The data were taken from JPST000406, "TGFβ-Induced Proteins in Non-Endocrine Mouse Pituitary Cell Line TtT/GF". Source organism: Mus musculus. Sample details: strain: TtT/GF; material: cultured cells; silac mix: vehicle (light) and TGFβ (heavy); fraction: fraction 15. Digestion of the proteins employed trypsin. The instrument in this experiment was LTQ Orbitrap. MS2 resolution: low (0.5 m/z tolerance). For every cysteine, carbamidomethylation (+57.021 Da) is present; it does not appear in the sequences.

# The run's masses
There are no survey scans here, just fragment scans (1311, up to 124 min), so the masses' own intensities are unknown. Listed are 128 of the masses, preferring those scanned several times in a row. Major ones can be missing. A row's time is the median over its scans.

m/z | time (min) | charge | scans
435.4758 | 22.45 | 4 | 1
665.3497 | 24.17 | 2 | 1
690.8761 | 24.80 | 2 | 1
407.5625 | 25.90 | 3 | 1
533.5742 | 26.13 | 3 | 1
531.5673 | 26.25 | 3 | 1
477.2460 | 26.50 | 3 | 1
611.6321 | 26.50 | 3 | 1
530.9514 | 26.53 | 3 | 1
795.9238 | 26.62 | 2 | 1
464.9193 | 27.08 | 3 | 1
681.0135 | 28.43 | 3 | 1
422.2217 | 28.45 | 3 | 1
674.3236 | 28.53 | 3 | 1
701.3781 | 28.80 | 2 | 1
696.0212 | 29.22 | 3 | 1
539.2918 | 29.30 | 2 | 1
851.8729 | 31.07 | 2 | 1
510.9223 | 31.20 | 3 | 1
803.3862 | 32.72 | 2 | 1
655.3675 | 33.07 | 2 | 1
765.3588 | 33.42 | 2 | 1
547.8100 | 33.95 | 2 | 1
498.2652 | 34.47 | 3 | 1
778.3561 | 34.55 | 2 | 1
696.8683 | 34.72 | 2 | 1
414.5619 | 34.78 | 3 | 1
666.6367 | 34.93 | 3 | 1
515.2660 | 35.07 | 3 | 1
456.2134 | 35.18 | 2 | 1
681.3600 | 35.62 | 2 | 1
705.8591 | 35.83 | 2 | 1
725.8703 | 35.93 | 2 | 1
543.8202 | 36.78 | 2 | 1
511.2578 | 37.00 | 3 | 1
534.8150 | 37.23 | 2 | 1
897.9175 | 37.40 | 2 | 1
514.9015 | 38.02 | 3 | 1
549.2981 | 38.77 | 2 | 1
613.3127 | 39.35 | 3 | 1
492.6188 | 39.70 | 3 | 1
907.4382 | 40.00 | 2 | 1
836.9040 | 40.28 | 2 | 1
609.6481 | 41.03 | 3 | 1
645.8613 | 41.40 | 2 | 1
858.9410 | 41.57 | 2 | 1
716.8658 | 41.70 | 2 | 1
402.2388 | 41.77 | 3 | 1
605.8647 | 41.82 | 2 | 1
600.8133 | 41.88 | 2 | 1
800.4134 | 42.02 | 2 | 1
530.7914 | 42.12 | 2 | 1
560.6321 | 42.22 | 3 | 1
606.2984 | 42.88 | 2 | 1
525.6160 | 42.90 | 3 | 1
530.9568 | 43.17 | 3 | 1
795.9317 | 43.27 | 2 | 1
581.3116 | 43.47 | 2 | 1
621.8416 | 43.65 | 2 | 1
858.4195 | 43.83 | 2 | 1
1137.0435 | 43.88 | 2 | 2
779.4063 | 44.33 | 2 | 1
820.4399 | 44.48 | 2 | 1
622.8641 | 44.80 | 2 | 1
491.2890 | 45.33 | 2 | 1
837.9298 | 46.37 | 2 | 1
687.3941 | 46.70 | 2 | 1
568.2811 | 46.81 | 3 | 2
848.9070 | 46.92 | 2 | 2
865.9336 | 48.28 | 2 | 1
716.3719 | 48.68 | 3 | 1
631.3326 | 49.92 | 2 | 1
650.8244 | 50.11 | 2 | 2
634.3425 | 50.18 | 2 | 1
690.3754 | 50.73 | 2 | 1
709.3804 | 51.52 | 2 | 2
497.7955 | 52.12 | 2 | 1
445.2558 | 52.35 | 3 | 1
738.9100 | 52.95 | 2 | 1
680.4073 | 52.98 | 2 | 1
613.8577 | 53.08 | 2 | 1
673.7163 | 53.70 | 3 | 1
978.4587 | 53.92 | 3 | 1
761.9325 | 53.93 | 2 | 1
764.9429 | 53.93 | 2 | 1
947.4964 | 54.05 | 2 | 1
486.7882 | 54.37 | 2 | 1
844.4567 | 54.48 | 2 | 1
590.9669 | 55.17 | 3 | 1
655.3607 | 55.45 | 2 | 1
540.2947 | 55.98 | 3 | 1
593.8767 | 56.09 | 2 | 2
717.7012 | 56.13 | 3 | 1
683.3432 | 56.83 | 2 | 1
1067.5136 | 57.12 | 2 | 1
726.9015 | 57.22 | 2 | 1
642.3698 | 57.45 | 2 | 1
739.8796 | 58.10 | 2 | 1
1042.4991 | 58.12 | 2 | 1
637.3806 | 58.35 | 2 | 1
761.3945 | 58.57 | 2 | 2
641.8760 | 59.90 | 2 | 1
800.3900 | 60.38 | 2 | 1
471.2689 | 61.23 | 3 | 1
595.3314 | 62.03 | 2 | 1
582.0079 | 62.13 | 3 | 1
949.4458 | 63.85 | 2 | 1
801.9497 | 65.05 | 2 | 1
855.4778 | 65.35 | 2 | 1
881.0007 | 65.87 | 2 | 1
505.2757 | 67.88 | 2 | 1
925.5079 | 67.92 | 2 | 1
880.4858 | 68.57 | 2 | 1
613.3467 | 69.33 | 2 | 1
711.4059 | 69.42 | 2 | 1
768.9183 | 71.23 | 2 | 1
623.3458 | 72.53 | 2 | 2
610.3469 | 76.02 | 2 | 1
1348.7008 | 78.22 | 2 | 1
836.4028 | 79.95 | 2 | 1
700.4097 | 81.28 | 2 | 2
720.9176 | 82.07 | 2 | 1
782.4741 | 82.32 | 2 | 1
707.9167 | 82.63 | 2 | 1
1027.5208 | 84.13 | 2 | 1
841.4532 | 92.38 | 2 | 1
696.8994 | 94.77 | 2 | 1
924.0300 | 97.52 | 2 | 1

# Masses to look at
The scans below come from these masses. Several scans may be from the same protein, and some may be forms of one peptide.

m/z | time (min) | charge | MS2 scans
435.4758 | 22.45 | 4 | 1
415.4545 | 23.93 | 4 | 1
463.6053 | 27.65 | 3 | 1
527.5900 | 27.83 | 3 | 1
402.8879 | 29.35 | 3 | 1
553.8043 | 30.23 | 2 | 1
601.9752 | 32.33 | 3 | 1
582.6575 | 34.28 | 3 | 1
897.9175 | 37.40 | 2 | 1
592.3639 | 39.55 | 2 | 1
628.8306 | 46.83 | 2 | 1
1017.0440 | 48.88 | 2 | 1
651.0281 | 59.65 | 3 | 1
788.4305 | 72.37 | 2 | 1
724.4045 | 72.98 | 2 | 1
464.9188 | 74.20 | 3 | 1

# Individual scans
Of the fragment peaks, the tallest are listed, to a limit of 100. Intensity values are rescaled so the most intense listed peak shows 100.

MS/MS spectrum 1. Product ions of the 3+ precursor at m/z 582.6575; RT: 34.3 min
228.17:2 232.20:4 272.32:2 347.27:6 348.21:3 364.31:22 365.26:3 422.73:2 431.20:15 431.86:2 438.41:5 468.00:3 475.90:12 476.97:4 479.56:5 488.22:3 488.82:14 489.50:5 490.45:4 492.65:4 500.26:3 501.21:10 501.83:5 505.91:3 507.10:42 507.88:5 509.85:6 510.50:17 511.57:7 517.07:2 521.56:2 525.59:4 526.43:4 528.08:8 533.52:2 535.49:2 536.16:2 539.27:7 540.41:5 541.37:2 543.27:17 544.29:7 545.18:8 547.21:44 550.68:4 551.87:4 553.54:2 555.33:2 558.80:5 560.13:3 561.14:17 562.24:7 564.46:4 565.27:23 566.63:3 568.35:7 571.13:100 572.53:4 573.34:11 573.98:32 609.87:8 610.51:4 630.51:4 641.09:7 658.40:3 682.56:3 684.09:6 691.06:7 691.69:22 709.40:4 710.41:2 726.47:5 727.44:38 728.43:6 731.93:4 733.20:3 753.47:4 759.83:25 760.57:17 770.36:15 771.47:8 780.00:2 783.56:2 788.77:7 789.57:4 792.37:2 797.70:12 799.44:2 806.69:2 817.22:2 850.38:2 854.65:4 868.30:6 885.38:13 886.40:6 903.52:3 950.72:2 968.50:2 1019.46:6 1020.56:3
Proposed sequence: LNHYLEDK[+6.0201]PSPPPVK[+6.0201]
ID confidence: 0.99
From: Exocyst complex component 8 (Exoc8, Q6PGF7)
Fragment assignments: y(5) at 543.27 | y(7) +PS at 727.44 | y(7)^2+ at 364.31 | y(8)^2+ +K[+6.0201] at 431.20 | y(9)^2+ +D at 488.82 | y(11)^2+ +LE at 609.87 | y(12)^2+ +Y at 691.69 | y(13)^2+ +H at 759.83 | y(13)^3+ at 507.10 | b(2) +LN at 228.17 | b(6) at 770.36 | b(7) +D at 885.38 | b(8) +K[+6.0201] at 1019.46 | b(8)^2+ at 510.50 | b(14)^2+ at 797.70 | b(8)-18^2+ or y(13)-18^3+ at 501.21 | y(7) 13C at 728.43 | b(6) 13C at 771.47 | b(7) 13C at 886.40 | b(8) 13C at 1020.56

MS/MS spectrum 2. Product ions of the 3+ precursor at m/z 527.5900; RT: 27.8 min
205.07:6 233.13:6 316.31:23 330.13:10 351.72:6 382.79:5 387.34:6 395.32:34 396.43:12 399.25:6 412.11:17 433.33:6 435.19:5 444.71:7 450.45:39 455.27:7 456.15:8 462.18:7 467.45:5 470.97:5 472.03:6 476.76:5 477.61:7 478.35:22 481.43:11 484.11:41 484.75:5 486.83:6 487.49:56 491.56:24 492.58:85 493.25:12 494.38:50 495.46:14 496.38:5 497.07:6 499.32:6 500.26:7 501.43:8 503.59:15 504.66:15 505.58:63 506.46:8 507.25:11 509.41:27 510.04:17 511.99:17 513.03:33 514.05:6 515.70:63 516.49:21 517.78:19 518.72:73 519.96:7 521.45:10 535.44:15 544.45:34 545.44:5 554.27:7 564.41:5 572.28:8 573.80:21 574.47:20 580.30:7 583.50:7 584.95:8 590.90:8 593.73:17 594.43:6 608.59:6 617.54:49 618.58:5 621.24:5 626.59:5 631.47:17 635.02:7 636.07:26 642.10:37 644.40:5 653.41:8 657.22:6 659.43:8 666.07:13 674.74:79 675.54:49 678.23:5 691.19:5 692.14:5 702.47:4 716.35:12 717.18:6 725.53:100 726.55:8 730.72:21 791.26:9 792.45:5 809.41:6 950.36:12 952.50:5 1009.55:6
Proposed sequence: MTDSHGSYAHVTIR[+6.0201]
ID confidence: 0.99
From: von Willebrand factor A domain-containing protein 8 (Vwa8, Q8CC88)
Fragment assignments: y(3) +TIR[+6.0201] at 395.32 | y(4) +V at 494.38 | y(5) +H at 631.47 | y(5)^2+ at 316.31 | y(6) +A at 702.47 | y(7)^2+ +Y at 433.33 | y(8) +S at 952.50 | y(8)^2+ at 476.76 | y(9) +G at 1009.55 | y(9)^2+ at 505.58 | y(10)^2+ +H at 573.80 | y(11)^2+ +S at 617.54 | y(11)^3+ at 412.11 | y(12)^2+ +D at 674.74 | y(12)^3+ at 450.45 | y(13)^2+ +T at 725.53 | y(13)^3+ at 484.11 | b(2) +MT at 233.13 | b(4) +DS at 435.19 | b(5) +H at 572.28 | b(7) +GS at 716.35 | b(9) +YA at 950.36 | b(10)^2+ +H at 544.45 | b(11)^2+ +V at 593.73 | b(12)^2+ +T at 644.40 | y(12)-18^2+ at 666.07 | b(3)-18 at 330.13 | b(10)-18^2+ at 535.44 | a(2) at 205.07 | y(3) 13C at 396.43 | y(4) 13C at 495.46 | b(7) 13C at 717.18

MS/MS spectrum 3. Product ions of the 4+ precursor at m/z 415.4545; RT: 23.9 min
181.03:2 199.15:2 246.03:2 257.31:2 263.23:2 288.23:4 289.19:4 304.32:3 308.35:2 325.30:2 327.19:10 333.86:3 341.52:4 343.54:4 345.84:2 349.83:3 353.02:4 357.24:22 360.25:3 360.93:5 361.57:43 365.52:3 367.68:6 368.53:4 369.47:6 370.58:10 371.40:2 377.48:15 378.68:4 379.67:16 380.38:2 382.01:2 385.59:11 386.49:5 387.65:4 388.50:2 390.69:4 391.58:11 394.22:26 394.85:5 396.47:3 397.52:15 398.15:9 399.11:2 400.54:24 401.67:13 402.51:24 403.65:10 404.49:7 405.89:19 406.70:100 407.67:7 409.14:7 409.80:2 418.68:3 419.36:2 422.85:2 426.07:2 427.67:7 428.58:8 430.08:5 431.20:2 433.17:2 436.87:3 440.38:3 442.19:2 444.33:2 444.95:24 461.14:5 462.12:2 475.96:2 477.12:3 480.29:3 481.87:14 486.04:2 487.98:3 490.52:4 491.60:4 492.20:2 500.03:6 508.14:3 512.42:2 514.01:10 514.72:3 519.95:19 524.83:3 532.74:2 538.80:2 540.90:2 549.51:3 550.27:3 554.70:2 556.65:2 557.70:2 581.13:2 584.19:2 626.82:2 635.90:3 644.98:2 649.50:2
Proposed sequence: TPHYGSQTPLHDGSR[+6.0201]
ID confidence: 0.98
From: Transcription elongation factor SPT5 (Supt5h, O55201)
Fragment assignments: y(7)^2+ at 394.22 | y(8)^2+ +T at 444.95 | b(2) +TP at 199.15

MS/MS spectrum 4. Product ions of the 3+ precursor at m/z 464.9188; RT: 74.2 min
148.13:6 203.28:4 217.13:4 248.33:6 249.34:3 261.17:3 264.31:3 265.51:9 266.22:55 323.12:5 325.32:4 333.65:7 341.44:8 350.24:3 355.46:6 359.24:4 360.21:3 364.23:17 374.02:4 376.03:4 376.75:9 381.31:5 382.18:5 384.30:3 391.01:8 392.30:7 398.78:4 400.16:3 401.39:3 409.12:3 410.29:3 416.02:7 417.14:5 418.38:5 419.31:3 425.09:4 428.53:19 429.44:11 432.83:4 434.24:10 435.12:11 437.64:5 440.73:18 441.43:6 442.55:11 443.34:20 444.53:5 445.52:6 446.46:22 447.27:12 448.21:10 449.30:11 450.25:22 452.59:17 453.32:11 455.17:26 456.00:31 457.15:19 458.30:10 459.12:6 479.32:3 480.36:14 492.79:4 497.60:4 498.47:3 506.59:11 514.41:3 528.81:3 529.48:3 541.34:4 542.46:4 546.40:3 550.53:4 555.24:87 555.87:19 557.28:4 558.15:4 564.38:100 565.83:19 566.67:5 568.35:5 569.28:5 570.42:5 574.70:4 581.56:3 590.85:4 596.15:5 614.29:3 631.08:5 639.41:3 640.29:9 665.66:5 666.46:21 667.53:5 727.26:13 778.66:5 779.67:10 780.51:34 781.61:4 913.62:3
Proposed sequence: IMHFPTWVDLK[+6.0201]
ID confidence: 0.99
From: ATP-dependent RNA helicase DDX1 (Ddx1, Q91VR5)
Fragment assignments: y(2) +LK[+6.0201] at 266.22 | y(3) +D at 381.31 | y(4) +V at 480.36 | y(5) +W at 666.46 | y(10)^2+ at 640.29 | b(6) at 727.26 | b(9)^2+ +WVD at 564.38 | b(9)-18^2+ at 555.24 | a(2) at 217.13 | y(8)^2+ or b(8)^2+ at 506.59 | y(5) 13C at 667.53

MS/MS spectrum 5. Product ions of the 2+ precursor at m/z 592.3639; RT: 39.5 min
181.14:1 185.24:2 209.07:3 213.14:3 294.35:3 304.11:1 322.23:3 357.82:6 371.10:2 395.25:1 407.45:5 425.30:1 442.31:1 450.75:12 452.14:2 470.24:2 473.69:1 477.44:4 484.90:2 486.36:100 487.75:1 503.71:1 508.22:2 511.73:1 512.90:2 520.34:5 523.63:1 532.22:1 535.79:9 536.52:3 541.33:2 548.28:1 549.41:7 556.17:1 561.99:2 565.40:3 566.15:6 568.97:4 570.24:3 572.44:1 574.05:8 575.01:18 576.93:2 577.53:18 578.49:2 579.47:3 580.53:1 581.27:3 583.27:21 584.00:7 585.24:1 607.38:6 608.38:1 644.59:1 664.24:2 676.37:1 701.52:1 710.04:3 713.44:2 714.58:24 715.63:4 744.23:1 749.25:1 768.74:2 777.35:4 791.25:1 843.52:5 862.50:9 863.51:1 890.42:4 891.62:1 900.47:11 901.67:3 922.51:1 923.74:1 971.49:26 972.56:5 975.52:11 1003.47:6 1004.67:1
Proposed sequence: LVAGEHGLIIR[+6.0201]
ID confidence: 0.99
From: Nardilysin (Nrdc, Q8BHG1)
Fragment assignments: y(2) +IR[+6.0201] at 294.35 | y(3) +I at 407.45 | y(4) +L at 520.34 | y(5) +G at 577.53 | y(6) +H at 714.58 | y(6)^2+ at 357.82 | y(7) +E at 843.52 | y(8) +G at 900.47 | y(8)^2+ at 450.75 | y(9) +A at 971.49 | y(9)^2+ at 486.36 | y(10)^2+ +V at 535.79 | b(2) +LV at 213.14 | b(6) at 607.38 | b(7) +G at 664.24 | b(8) +L at 777.35 | b(9) +I at 890.42 | b(10) +I at 1003.47 | a(9) at 862.50 | a(10) at 975.52 | parent-18^2+ at 583.27 | y(5) 13C at 578.49 | b(6) 13C at 608.38 | y(6) 13C at 715.63 | y(8) 13C at 901.67 | y(9) 13C at 972.56 | b(10) 13C at 1004.67

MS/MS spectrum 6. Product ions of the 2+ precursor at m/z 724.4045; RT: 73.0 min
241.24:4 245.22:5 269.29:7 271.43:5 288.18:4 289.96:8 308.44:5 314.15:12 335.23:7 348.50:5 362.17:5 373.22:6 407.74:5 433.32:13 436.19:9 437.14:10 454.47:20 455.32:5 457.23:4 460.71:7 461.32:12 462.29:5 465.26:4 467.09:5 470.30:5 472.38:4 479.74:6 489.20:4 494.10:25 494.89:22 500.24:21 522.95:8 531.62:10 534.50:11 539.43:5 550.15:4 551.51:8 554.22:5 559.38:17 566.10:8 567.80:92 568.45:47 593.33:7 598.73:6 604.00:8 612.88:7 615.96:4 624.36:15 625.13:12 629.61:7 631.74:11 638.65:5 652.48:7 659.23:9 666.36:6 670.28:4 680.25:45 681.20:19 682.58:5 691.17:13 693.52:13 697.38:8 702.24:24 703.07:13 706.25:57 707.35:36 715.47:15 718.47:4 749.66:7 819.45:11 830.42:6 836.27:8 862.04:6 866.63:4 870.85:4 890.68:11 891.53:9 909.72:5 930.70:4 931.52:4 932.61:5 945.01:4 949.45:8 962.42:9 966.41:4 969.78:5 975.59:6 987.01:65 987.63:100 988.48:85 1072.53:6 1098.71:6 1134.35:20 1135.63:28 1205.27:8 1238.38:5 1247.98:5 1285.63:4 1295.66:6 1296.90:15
Proposed sequence: SLIFPNFEPLHK[+6.0201]
ID confidence: 0.99
From: FERM, ARHGEF and pleckstrin domain-containing protein 1 (Farp1, F8VPU2)
Fragment assignments: y(2) +HK[+6.0201] at 289.96 | y(4) +PL at 500.24 | y(7) +NFE at 890.68 | y(8) +P at 987.63 | y(9) +F at 1134.35 | y(9)^2+ at 567.80 | y(10)^2+ +I at 624.36 | b(3) +SLI at 314.15 | b(4) +F at 461.32 | b(7) +PNF at 819.45 | b(11) at 1295.66 | a(4) at 433.32 | parent-18^2+ at 715.47 | b(4) 13C at 462.29

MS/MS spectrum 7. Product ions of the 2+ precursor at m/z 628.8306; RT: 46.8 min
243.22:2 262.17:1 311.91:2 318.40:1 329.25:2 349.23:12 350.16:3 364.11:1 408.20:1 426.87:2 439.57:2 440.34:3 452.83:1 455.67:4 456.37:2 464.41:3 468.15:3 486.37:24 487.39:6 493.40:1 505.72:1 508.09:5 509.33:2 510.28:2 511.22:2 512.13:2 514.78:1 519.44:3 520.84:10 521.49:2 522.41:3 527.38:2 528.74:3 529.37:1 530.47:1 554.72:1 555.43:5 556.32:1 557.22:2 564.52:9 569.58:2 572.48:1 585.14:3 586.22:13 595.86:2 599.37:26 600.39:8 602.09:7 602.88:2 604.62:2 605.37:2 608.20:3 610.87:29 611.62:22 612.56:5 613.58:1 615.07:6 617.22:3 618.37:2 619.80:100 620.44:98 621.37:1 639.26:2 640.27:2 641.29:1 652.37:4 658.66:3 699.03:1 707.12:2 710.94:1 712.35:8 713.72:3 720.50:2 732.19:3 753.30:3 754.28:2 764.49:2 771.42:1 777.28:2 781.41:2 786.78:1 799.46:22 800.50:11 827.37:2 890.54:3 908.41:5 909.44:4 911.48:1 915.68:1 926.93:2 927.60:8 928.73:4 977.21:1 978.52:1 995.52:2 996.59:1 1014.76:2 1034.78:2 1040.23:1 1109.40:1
Proposed sequence: ESLQSLLHSSR
ID confidence: 0.99
From: Protein FAM91A1 (Fam91a1, Q3UVG3)
Fragment assignments: y(3) +SSR at 349.23 | y(4) +H at 486.37 | y(5) +L at 599.37 | y(6) +L at 712.35 | y(7) +S at 799.46 | y(8) +Q at 927.60 | y(8)^2+ at 464.41 | y(9)^2+ +L at 520.84 | y(10)^2+ +S at 564.52 | b(8) at 908.41 | b(9) +S at 995.52 | b(4)-18 at 440.34 | b(5)-18 at 527.38 | b(6)-18 at 640.27 | b(8)-18 at 890.54 | parent-18^2+ at 619.80 | y(3) 13C at 350.16 | y(4) 13C at 487.39 | y(5) 13C at 600.39 | y(7) 13C at 800.50 | y(8) 13C at 928.73 | b(9) 13C at 996.59

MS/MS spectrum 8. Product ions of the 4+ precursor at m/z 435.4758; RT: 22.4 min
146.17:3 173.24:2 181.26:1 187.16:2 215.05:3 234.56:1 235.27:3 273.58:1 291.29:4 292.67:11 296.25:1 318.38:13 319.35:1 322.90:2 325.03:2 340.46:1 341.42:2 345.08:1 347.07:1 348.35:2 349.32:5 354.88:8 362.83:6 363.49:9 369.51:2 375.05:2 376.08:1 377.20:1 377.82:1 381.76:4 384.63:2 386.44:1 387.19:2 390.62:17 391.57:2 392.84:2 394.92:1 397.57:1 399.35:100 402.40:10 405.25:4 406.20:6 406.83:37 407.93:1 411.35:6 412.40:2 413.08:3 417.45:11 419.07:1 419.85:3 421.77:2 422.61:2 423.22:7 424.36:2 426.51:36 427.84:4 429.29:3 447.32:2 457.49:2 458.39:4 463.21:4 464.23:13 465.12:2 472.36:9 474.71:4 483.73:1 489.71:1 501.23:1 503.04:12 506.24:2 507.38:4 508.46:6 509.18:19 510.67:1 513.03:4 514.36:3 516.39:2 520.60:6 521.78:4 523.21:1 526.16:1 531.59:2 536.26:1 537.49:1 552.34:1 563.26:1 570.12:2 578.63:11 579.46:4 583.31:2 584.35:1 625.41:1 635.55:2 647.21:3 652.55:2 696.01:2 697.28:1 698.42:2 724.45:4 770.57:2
Proposed sequence: DVK[+6.0201]PHNVMIDHEHR[+6.0201]
ID confidence: 0.99
From: Casein kinase II subunit alpha (Csnk2a1, Q60737)
Fragment assignments: y(2) +HR[+6.0201] at 318.38 | y(6)^2+ at 406.83 | y(7)^2+ +M at 472.36 | y(12)^3+ at 509.18 | b(2) +DV at 215.05 | b(5) +K[+6.0201]PH at 583.31 | y(12)-18^3+ at 503.04 | a(2) at 187.16 | b(8)^2+ or y(11)^3+ at 464.23 | b(10)^2+ or y(9)^2+ at 578.63

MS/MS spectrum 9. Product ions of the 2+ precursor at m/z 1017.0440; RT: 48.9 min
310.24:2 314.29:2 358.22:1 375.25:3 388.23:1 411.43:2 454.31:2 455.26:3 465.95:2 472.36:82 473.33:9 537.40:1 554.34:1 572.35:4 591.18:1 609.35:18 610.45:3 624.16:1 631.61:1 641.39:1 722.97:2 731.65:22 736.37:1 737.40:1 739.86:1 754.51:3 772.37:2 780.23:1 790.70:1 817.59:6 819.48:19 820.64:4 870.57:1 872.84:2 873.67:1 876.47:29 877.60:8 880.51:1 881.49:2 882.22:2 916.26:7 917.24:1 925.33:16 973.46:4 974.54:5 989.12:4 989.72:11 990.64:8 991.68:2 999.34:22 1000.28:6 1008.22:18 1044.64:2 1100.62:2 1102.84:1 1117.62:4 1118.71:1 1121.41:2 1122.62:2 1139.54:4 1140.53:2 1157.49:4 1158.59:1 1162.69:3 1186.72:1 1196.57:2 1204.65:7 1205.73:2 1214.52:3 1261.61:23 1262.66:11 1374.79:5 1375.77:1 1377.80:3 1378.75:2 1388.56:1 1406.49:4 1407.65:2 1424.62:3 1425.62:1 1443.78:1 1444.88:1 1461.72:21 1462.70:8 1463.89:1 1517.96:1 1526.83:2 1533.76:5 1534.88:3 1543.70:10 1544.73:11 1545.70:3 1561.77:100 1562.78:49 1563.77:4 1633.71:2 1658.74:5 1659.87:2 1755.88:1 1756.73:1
Proposed sequence: LASQGDSIGSQLGPIHPPPR[+6.0201]
ID confidence: 0.99
From: Far upstream element-binding protein 2 (Khsrp, Q3U0V1)
Fragment assignments: y(3) +PPR[+6.0201] at 375.25 | y(4) +P at 472.36 | y(5) +H at 609.35 | y(7) +PI at 819.48 | y(8) +G at 876.47 | y(9) +L at 989.72 | y(10) +Q at 1117.62 | y(11) +S at 1204.65 | y(12) +G at 1261.61 | y(13) +I at 1374.79 | y(14) +S at 1461.72 | y(14)^2+ at 731.65 | y(16)^2+ +GD at 817.59 | y(18)^2+ +SQ at 925.33 | b(6) at 572.35 | b(12) at 1157.49 | b(13) +G at 1214.52 | b(15) +PI at 1424.62 | b(16) +H at 1561.77 | b(17) +P at 1658.74 | b(18) +P at 1755.88 | y(4)-17 at 455.26 | b(12)-18 at 1139.54 | b(16)-18 at 1543.70 | b(16)-17 at 1544.73 | a(16) at 1533.76 | parent-18^2+ at 1008.22 | y(4) 13C at 473.33 | y(5) 13C at 610.45 | y(7) 13C at 820.64 | y(8) 13C at 877.60 | y(9) 13C at 990.64 | y(10) 13C at 1118.71 | b(12) 13C at 1158.59 | y(11) 13C at 1205.73 | y(12) 13C at 1262.66 | y(13) 13C at 1375.77 | b(15) 13C at 1425.62 | y(14) 13C at 1462.70 | b(16)-17 13C at 1545.70 | b(16) 13C at 1562.78 | b(17) 13C at 1659.87 | b(18) 13C at 1756.73

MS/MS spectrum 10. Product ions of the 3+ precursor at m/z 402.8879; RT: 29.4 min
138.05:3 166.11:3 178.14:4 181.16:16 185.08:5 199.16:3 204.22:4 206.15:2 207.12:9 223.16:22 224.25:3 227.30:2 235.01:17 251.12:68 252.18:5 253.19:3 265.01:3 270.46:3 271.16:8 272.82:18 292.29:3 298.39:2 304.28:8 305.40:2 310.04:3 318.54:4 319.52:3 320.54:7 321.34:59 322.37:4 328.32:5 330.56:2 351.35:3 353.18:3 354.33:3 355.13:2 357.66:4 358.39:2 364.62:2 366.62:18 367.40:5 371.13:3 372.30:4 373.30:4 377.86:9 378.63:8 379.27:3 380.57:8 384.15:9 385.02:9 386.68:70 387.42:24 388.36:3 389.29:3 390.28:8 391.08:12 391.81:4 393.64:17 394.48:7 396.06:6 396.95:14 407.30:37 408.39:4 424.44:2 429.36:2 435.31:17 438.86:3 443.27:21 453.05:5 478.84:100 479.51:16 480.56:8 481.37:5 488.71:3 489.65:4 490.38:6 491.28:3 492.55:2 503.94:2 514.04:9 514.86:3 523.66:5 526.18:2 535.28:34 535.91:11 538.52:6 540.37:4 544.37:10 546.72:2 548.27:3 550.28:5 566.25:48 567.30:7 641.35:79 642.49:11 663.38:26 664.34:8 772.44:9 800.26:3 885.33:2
Proposed sequence: HLALMPHPER[+6.0201]
ID confidence: 0.99
From: Phosphoribosylformylglycinamidine synthase (Pfas, Q5SUR0)
Fragment assignments: y(1) +R[+6.0201] at 181.16 | y(3) +PE at 407.30 | y(4) +H at 544.37 | y(4)^2+ at 272.82 | y(5) +P at 641.35 | y(5)^2+ at 321.34 | y(6) +M at 772.44 | y(6)^2+ at 386.68 | y(7)^2+ +L at 443.27 | y(8)^2+ +A at 478.84 | y(9)^2+ +L at 535.28 | b(2) +HL at 251.12 | b(4) +AL at 435.31 | b(5) +M at 566.25 | b(6) +P at 663.38 | b(9)^2+ +HPE at 514.04 | y(3)-17 at 390.28 | y(6)-18^2+ at 377.86 | a(2) at 223.16 | parent-18^3+ at 396.95 | y(3) 13C at 408.39 | b(5) 13C at 567.30 | y(5) 13C at 642.49 | b(6) 13C at 664.34

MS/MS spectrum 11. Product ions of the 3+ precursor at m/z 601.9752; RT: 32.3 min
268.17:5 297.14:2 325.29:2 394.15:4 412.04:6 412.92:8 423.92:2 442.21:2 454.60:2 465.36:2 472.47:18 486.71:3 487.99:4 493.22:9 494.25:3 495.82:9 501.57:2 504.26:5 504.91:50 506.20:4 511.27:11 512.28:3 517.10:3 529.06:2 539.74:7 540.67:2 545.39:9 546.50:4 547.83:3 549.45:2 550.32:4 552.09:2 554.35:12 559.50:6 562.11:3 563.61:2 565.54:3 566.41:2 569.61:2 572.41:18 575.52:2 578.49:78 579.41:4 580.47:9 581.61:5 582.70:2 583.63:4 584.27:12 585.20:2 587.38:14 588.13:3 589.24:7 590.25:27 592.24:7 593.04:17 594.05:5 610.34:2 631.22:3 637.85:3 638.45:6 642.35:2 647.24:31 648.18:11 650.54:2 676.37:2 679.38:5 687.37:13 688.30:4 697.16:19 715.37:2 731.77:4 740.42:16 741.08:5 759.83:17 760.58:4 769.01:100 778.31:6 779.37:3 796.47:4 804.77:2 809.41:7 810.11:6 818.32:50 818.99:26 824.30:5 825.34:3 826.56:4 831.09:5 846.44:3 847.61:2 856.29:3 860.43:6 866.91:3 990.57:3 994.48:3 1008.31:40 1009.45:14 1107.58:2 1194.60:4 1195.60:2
Proposed sequence: APVGSVVSVPSHSSASSDK[+6.0201]
ID confidence: 0.99
From: Arf-GAP domain and FG repeat-containing protein 1 (Agfg1, Q8K2K6)
Fragment assignments: y(4) at 442.21 | y(7) +SSA at 687.37 | y(8) +H at 824.30 | y(10) +PS at 1008.31 | y(10)^2+ at 504.91 | y(11) +V at 1107.58 | y(11)^2+ at 554.35 | y(12) +S at 1194.60 | y(13)^2+ +V at 647.24 | y(15)^2+ +SV at 740.42 | y(17)^2+ +VG at 818.32 | y(18)^3+ +P at 578.49 | b(5) at 412.04 | b(6) +V at 511.27 | b(7) +V at 610.34 | b(9) +SV at 796.47 | y(10)-18^2+ at 495.82 | y(11)-18^2+ at 545.39 | b(6)-18 at 493.22 | y(14)^2+ or b(8) at 697.16 | b(17)-18^2+ or y(16)-18^2+ at 759.83 | y(16)^2+ or b(17)^2+ at 769.01 | b(6)-18 13C at 494.25 | b(6) 13C at 512.28 | y(7) 13C at 688.30 | y(8) 13C at 825.34 | y(10) 13C at 1009.45 | y(12) 13C at 1195.60

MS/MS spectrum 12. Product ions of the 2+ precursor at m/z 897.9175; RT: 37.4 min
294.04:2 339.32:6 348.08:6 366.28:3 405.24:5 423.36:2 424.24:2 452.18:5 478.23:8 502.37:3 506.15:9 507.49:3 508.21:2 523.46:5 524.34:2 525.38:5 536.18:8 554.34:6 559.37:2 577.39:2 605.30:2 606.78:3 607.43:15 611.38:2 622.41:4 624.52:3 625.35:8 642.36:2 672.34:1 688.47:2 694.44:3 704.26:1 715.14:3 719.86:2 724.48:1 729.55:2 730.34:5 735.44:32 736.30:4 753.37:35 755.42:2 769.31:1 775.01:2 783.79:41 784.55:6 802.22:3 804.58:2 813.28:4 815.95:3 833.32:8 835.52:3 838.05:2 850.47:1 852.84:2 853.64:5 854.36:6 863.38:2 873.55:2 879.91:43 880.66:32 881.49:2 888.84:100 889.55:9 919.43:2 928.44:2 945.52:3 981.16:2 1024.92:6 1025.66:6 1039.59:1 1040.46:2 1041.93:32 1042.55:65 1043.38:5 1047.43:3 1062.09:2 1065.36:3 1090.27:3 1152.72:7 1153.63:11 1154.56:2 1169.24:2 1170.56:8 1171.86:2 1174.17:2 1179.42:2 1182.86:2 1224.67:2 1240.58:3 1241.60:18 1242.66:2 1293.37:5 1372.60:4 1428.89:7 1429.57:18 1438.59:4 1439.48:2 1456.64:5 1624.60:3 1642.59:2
Proposed sequence: EVHGMAQPSQNNYWK[+6.0201]
ID confidence: 0.99
From: Stromal cell-derived factor 2 (Sdf2, Q9DCT5)
Fragment assignments: y(2) +WK[+6.0201] at 339.32 | y(3) +Y at 502.37 | y(5) +NN at 730.34 | y(7) +SQ at 945.52 | y(8) +P at 1042.55 | y(9) +Q at 1170.56 | y(10) +A at 1241.60 | y(11) +M at 1372.60 | y(12) +G at 1429.57 | y(13)^2+ +H at 783.79 | b(3) +EVH at 366.28 | b(4) +G at 423.36 | b(5) +M at 554.34 | b(6) +A at 625.35 | b(7) +Q at 753.37 | b(11) at 1179.42 | b(13) +NY at 1456.64 | y(9)-17 at 1153.63 | b(4)-18 at 405.24 | b(5)-18 at 536.18 | b(6)-18 at 607.43 | b(7)-18 at 735.44 | b(9)-18 at 919.43 | b(10)-18 at 1047.43 | b(13)-18 at 1438.59 | b(8)-17 or y(14)^2+ at 833.32 | parent-18^2+ at 888.84 | y(8) 13C at 1043.38 | y(9)-17 13C at 1154.56 | y(10) 13C at 1242.66 | b(13)-18 13C at 1439.48

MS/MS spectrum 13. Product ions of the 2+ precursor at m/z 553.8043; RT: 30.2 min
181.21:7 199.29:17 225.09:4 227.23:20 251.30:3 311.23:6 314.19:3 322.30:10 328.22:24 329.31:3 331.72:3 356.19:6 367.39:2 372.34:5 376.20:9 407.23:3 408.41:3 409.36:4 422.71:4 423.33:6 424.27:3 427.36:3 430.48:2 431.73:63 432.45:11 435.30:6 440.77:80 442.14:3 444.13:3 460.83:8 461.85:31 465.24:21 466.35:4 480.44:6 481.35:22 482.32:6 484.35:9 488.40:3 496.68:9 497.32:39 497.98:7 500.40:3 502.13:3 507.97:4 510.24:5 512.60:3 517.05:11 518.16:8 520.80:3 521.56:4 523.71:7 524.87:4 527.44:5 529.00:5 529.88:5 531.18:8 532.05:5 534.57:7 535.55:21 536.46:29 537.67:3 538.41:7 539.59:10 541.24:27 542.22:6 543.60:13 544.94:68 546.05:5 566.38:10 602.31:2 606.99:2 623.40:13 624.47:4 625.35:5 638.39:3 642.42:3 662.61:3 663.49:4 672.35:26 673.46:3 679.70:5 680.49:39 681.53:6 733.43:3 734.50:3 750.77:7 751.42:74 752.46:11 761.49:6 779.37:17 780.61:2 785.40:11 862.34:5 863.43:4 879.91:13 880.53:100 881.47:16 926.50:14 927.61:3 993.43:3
Proposed sequence: LLEAQSHFR[+6.0201]
ID confidence: 0.99
From: Spectrin alpha chain, non-erythrocytic 1 (Sptan1, P16546)
Fragment assignments: y(1) +R[+6.0201] at 181.21 | y(3) +HF at 465.24 | y(5) +QS at 680.49 | y(6) +A at 751.42 | y(6)^2+ at 376.20 | y(7) +E at 880.53 | y(7)^2+ at 440.77 | y(8)^2+ +L at 497.32 | b(2) +LL at 227.23 | b(3) +E at 356.19 | b(4) +A at 427.36 | b(6) +QS at 642.42 | b(7) +H at 779.37 | b(8) +F at 926.50 | y(2)-17 at 311.23 | y(6)-18 at 733.43 | y(7)-18^2+ at 431.73 | b(4)-18 at 409.36 | b(6)-17 at 625.35 | b(7)-18 at 761.49 | a(2) at 199.29 | y(2) or a(3) at 328.22 | parent-18^2+ at 544.94 | y(3) 13C at 466.35 | y(5) 13C at 681.53 | y(6) 13C at 752.46 | y(7) 13C at 881.47 | b(8) 13C at 927.61

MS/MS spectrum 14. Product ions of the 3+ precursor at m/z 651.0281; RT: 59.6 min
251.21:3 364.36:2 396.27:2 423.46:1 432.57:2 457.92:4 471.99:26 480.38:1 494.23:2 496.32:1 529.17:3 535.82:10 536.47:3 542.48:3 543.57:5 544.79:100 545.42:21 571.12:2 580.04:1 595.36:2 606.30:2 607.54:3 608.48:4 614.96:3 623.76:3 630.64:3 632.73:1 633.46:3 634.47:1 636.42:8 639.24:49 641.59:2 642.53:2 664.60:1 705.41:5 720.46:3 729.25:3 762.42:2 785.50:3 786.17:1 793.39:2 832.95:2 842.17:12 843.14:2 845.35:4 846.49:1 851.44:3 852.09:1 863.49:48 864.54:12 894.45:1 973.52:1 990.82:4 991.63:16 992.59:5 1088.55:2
Proposed sequence: LHIIEVGTPPTGNQPFPK[+6.0201]
ID confidence: 0.99
From: Clathrin heavy chain 1 (Cltc, Q68FD5)
Fragment assignments: y(4) at 494.23 | y(7) +GNQ at 793.39 | y(9) +PT at 991.63 | y(10) +P at 1088.55 | y(10)^2+ at 544.79 | y(12)^2+ +GT at 623.76 | b(2) +LH at 251.21 | b(6) at 705.41 | b(8) +GT at 863.49 | b(12)^2+ at 608.48 | y(10)-18^2+ at 535.82 | y(12)-18^2+ at 614.96 | y(15)-18^2+ at 785.50 | y(16)-18^2+ at 842.17 | b(9)-18^2+ at 471.99 | b(14)-18^2+ at 720.46 | b(8) 13C at 864.54 | y(9) 13C at 992.59

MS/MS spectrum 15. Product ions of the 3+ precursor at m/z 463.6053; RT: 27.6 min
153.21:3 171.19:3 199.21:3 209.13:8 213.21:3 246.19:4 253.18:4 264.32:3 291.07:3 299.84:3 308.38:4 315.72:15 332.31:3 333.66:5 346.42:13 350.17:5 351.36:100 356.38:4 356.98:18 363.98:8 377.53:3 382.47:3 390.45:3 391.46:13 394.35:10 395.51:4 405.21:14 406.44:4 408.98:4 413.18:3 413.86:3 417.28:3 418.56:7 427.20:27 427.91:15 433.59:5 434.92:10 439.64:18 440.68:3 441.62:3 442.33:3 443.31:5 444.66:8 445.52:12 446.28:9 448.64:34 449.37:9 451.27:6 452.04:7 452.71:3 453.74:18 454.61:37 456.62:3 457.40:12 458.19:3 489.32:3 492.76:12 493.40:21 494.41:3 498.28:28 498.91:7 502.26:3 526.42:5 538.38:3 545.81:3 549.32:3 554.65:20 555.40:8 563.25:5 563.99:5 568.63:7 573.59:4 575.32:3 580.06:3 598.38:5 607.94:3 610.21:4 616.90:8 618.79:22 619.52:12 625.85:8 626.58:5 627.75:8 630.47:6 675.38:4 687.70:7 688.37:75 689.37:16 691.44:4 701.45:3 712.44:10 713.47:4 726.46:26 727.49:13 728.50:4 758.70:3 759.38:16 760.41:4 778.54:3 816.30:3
Proposed sequence: R[+6.0201]IEPADAHVLQK[+6.0201]
ID confidence: 0.99
From: N-alpha-acetyltransferase 50 (Naa50, Q6PGB6)
Fragment assignments: y(1) +K[+6.0201] at 153.21 | y(3) +LQ at 394.35 | y(4) +V at 493.40 | y(5) +H at 630.47 | y(5)^2+ at 315.72 | y(6) +A at 701.45 | y(6)^2+ at 351.36 | y(8)^2+ +AD at 444.66 | y(9)^2+ +P at 492.76 | b(3) +R[+6.0201]IE at 405.21 | b(4) +P at 502.26 | b(6) +AD at 688.37 | b(7) +A at 759.38 | b(8)^2+ +H at 448.64 | b(9)^2+ +V at 498.28 | b(11)^2+ +LQ at 618.79 | y(4) 13C at 494.41 | b(6) 13C at 689.37 | b(7) 13C at 760.41

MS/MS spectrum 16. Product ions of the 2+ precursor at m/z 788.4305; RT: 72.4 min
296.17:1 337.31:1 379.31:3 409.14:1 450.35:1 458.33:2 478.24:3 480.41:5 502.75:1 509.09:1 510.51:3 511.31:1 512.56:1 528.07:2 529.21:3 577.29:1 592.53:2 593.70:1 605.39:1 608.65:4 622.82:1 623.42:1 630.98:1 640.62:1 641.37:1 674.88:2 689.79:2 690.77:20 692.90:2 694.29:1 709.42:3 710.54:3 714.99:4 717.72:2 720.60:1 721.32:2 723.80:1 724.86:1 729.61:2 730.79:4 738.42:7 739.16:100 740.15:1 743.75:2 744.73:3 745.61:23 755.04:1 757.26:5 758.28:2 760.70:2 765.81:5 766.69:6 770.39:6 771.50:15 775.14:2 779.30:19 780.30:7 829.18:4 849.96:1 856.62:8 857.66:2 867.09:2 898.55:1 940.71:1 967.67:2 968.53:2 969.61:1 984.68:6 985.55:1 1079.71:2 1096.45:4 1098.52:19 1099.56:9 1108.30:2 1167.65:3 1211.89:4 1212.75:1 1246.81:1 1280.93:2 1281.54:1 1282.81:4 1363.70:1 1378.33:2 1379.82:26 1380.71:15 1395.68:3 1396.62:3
Proposed sequence: VPPAINQFTQALDR[+6.0201]
ID confidence: 0.99
From: Large ribosomal subunit protein eL8 (Rpl7a, P12970)
Fragment assignments: y(4) at 480.41 | y(5) +Q at 608.65 | y(6) +T at 709.42 | y(7) +F at 856.62 | y(8) +Q at 984.68 | y(9) +N at 1098.52 | y(10) +I at 1211.89 | y(11) +A at 1282.81 | y(12) +P at 1379.82 | y(12)^2+ at 690.77 | y(13)^2+ +P at 739.16 | b(6) at 592.53 | b(11) at 1167.65 | y(8)-17 at 967.67 | parent-18^2+ at 779.30 | b(6) 13C at 593.70 | y(7) 13C at 857.66 | y(8)-17 13C at 968.53 | y(8) 13C at 985.55 | y(9) 13C at 1099.56 | y(10) 13C at 1212.75 | y(12) 13C at 1380.71

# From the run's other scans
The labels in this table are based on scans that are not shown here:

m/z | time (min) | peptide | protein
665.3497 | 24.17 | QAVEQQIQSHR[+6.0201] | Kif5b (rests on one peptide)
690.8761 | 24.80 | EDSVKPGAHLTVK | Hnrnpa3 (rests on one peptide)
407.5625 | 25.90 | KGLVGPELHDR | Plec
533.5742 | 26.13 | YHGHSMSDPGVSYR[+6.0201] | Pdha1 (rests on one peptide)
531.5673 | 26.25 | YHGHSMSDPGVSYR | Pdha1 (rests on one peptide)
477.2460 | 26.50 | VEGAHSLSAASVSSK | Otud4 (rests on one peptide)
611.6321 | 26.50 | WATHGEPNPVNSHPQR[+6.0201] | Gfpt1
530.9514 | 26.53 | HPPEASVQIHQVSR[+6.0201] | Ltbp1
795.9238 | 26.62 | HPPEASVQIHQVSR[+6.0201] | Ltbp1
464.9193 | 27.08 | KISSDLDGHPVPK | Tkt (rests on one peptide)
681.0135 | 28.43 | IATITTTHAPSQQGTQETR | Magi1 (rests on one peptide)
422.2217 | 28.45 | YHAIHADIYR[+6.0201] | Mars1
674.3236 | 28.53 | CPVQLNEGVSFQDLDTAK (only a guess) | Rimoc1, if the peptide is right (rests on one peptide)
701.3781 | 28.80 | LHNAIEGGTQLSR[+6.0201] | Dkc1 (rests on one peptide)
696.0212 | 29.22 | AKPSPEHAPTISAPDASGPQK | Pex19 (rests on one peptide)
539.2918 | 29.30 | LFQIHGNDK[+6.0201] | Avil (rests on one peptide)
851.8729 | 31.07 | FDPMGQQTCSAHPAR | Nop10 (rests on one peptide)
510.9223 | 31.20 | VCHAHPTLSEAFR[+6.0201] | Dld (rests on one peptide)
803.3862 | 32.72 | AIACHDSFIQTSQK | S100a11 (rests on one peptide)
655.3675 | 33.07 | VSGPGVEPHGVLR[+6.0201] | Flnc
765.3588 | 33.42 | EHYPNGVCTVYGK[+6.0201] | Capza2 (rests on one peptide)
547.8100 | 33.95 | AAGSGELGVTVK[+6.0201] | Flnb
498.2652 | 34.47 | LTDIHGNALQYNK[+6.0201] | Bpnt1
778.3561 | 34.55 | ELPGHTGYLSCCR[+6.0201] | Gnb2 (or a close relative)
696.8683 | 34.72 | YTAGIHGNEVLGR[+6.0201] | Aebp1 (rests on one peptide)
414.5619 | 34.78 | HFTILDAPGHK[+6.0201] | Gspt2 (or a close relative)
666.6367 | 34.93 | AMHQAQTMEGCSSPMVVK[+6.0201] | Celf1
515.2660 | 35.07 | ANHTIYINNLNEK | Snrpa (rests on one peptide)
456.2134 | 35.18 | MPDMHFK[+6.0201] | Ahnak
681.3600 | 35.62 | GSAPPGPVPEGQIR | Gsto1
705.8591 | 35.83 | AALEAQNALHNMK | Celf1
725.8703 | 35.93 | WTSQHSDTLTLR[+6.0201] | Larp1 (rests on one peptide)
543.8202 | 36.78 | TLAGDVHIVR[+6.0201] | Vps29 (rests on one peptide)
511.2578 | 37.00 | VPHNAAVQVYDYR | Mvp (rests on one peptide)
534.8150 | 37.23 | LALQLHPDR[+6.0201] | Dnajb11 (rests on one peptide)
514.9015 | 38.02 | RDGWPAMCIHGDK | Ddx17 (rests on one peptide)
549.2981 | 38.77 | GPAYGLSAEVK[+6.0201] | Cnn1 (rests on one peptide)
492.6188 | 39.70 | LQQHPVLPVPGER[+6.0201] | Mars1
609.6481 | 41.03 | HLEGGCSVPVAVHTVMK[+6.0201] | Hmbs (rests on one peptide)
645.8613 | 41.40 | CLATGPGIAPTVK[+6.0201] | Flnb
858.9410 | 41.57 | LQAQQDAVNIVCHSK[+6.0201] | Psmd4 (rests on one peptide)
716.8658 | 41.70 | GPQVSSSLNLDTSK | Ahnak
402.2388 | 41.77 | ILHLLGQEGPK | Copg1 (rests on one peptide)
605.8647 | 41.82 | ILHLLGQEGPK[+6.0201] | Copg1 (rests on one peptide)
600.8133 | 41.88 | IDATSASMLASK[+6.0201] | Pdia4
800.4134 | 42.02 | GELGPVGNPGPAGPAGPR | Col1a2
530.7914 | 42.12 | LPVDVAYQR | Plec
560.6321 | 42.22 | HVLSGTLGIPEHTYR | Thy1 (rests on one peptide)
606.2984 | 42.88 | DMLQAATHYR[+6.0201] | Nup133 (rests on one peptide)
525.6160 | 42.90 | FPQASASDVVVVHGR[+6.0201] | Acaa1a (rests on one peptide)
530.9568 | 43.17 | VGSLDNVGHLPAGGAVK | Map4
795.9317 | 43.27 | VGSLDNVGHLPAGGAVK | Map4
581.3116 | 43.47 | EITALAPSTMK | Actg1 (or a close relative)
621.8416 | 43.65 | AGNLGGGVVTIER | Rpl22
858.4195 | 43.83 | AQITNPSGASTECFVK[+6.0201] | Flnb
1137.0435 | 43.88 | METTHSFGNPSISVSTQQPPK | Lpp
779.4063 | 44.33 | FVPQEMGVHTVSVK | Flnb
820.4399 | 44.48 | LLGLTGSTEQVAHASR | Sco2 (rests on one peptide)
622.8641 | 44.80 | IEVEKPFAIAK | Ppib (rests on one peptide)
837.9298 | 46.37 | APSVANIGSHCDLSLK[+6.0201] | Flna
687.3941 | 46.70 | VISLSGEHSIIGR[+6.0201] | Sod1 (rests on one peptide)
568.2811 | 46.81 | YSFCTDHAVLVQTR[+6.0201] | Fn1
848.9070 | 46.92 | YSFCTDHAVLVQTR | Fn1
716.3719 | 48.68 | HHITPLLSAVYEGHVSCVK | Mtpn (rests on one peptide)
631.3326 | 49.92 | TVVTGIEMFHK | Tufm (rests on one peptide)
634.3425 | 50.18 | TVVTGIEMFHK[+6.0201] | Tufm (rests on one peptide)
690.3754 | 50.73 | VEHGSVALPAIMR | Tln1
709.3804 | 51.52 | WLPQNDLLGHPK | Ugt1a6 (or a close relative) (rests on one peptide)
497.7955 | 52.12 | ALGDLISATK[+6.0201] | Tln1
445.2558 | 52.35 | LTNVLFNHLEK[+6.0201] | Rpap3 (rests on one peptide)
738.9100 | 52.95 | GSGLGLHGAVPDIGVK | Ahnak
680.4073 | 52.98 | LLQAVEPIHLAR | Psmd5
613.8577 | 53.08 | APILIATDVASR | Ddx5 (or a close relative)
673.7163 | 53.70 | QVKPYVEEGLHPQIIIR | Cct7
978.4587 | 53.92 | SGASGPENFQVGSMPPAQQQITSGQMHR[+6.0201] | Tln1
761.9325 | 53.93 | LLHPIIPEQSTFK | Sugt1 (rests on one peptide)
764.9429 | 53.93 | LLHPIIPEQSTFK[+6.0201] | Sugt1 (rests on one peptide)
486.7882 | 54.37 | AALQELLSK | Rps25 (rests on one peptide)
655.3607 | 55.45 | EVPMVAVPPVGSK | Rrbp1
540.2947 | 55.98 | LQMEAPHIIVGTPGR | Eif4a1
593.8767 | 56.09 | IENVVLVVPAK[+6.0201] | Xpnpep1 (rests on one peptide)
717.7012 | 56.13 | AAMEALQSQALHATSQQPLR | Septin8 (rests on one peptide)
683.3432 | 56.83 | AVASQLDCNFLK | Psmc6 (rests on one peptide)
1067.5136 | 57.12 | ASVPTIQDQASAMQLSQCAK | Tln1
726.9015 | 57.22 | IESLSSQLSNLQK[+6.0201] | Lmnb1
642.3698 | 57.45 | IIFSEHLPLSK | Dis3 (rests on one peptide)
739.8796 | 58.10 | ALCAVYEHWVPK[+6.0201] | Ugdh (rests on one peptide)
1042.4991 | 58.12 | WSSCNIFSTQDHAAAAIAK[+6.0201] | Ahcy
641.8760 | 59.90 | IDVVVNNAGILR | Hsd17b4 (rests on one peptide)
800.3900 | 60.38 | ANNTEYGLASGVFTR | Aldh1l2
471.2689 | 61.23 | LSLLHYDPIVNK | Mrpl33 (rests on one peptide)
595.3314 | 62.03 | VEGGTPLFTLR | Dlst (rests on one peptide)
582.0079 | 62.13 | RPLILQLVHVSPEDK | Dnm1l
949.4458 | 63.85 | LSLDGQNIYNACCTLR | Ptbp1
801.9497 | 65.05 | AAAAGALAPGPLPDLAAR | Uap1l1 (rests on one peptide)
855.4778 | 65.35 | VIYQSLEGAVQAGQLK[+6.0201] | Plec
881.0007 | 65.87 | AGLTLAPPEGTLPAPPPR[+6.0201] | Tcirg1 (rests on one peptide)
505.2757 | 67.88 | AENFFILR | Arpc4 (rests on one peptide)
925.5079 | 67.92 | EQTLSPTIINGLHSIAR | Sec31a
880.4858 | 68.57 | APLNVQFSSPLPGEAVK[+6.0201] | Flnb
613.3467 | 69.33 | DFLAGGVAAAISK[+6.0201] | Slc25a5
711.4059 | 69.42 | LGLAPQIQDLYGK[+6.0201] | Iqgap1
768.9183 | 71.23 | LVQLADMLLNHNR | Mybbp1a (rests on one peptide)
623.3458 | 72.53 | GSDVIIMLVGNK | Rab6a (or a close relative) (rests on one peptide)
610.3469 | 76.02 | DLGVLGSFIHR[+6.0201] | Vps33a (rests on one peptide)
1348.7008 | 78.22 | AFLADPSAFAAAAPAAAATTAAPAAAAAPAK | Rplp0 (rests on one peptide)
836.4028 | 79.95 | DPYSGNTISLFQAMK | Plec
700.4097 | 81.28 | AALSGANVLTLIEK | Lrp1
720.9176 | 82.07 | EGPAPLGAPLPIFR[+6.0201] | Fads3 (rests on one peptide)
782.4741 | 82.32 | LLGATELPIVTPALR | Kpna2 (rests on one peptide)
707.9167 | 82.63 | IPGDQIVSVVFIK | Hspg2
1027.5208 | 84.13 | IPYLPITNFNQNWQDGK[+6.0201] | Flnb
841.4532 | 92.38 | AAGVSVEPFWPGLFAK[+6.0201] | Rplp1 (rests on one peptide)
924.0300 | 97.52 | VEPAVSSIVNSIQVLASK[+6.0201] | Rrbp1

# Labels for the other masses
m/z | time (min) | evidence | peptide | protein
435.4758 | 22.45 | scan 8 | DVK[+6.0201]PHNVMIDHEHR[+6.0201] | Csnk2a1
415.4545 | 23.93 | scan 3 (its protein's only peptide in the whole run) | TPHYGSQTPLHDGSR[+6.0201] | Supt5h (rests on one peptide)
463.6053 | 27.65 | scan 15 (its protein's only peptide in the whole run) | R[+6.0201]IEPADAHVLQK[+6.0201] | Naa50 (rests on one peptide)
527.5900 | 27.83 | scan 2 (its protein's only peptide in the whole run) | MTDSHGSYAHVTIR[+6.0201] | Vwa8 (rests on one peptide)
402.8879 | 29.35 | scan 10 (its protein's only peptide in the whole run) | HLALMPHPER[+6.0201] | Pfas (rests on one peptide)
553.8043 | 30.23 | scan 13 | LLEAQSHFR[+6.0201] | Sptan1
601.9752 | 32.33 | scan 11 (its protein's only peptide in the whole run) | APVGSVVSVPSHSSASSDK[+6.0201] | Agfg1 (rests on one peptide)
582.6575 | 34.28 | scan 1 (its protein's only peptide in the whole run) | LNHYLEDK[+6.0201]PSPPPVK[+6.0201] | Exoc8 (rests on one peptide)
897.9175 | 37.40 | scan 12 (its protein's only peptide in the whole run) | EVHGMAQPSQNNYWK[+6.0201] | Sdf2 (rests on one peptide)
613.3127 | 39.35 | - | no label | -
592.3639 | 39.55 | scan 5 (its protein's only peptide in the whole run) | LVAGEHGLIIR[+6.0201] | Nrdc (rests on one peptide)
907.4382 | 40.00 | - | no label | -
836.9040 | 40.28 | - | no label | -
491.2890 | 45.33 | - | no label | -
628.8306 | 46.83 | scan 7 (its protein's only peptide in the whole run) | ESLQSLLHSSR | Fam91a1 (rests on one peptide)
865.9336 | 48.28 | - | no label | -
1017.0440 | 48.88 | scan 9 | LASQGDSIGSQLGPIHPPPR[+6.0201] | Khsrp
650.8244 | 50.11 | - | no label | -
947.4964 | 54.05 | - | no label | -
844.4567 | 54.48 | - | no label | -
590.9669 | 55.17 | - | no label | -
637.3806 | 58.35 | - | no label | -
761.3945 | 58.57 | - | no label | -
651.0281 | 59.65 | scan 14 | LHIIEVGTPPTGNQPFPK[+6.0201] | Cltc
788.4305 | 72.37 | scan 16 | VPPAINQFTQALDR[+6.0201] | Rpl7a
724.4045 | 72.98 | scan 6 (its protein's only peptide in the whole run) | SLIFPNFEPLHK[+6.0201] | Farp1 (rests on one peptide)
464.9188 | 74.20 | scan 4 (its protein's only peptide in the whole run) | IMHFPTWVDLK[+6.0201] | Ddx1 (rests on one peptide)
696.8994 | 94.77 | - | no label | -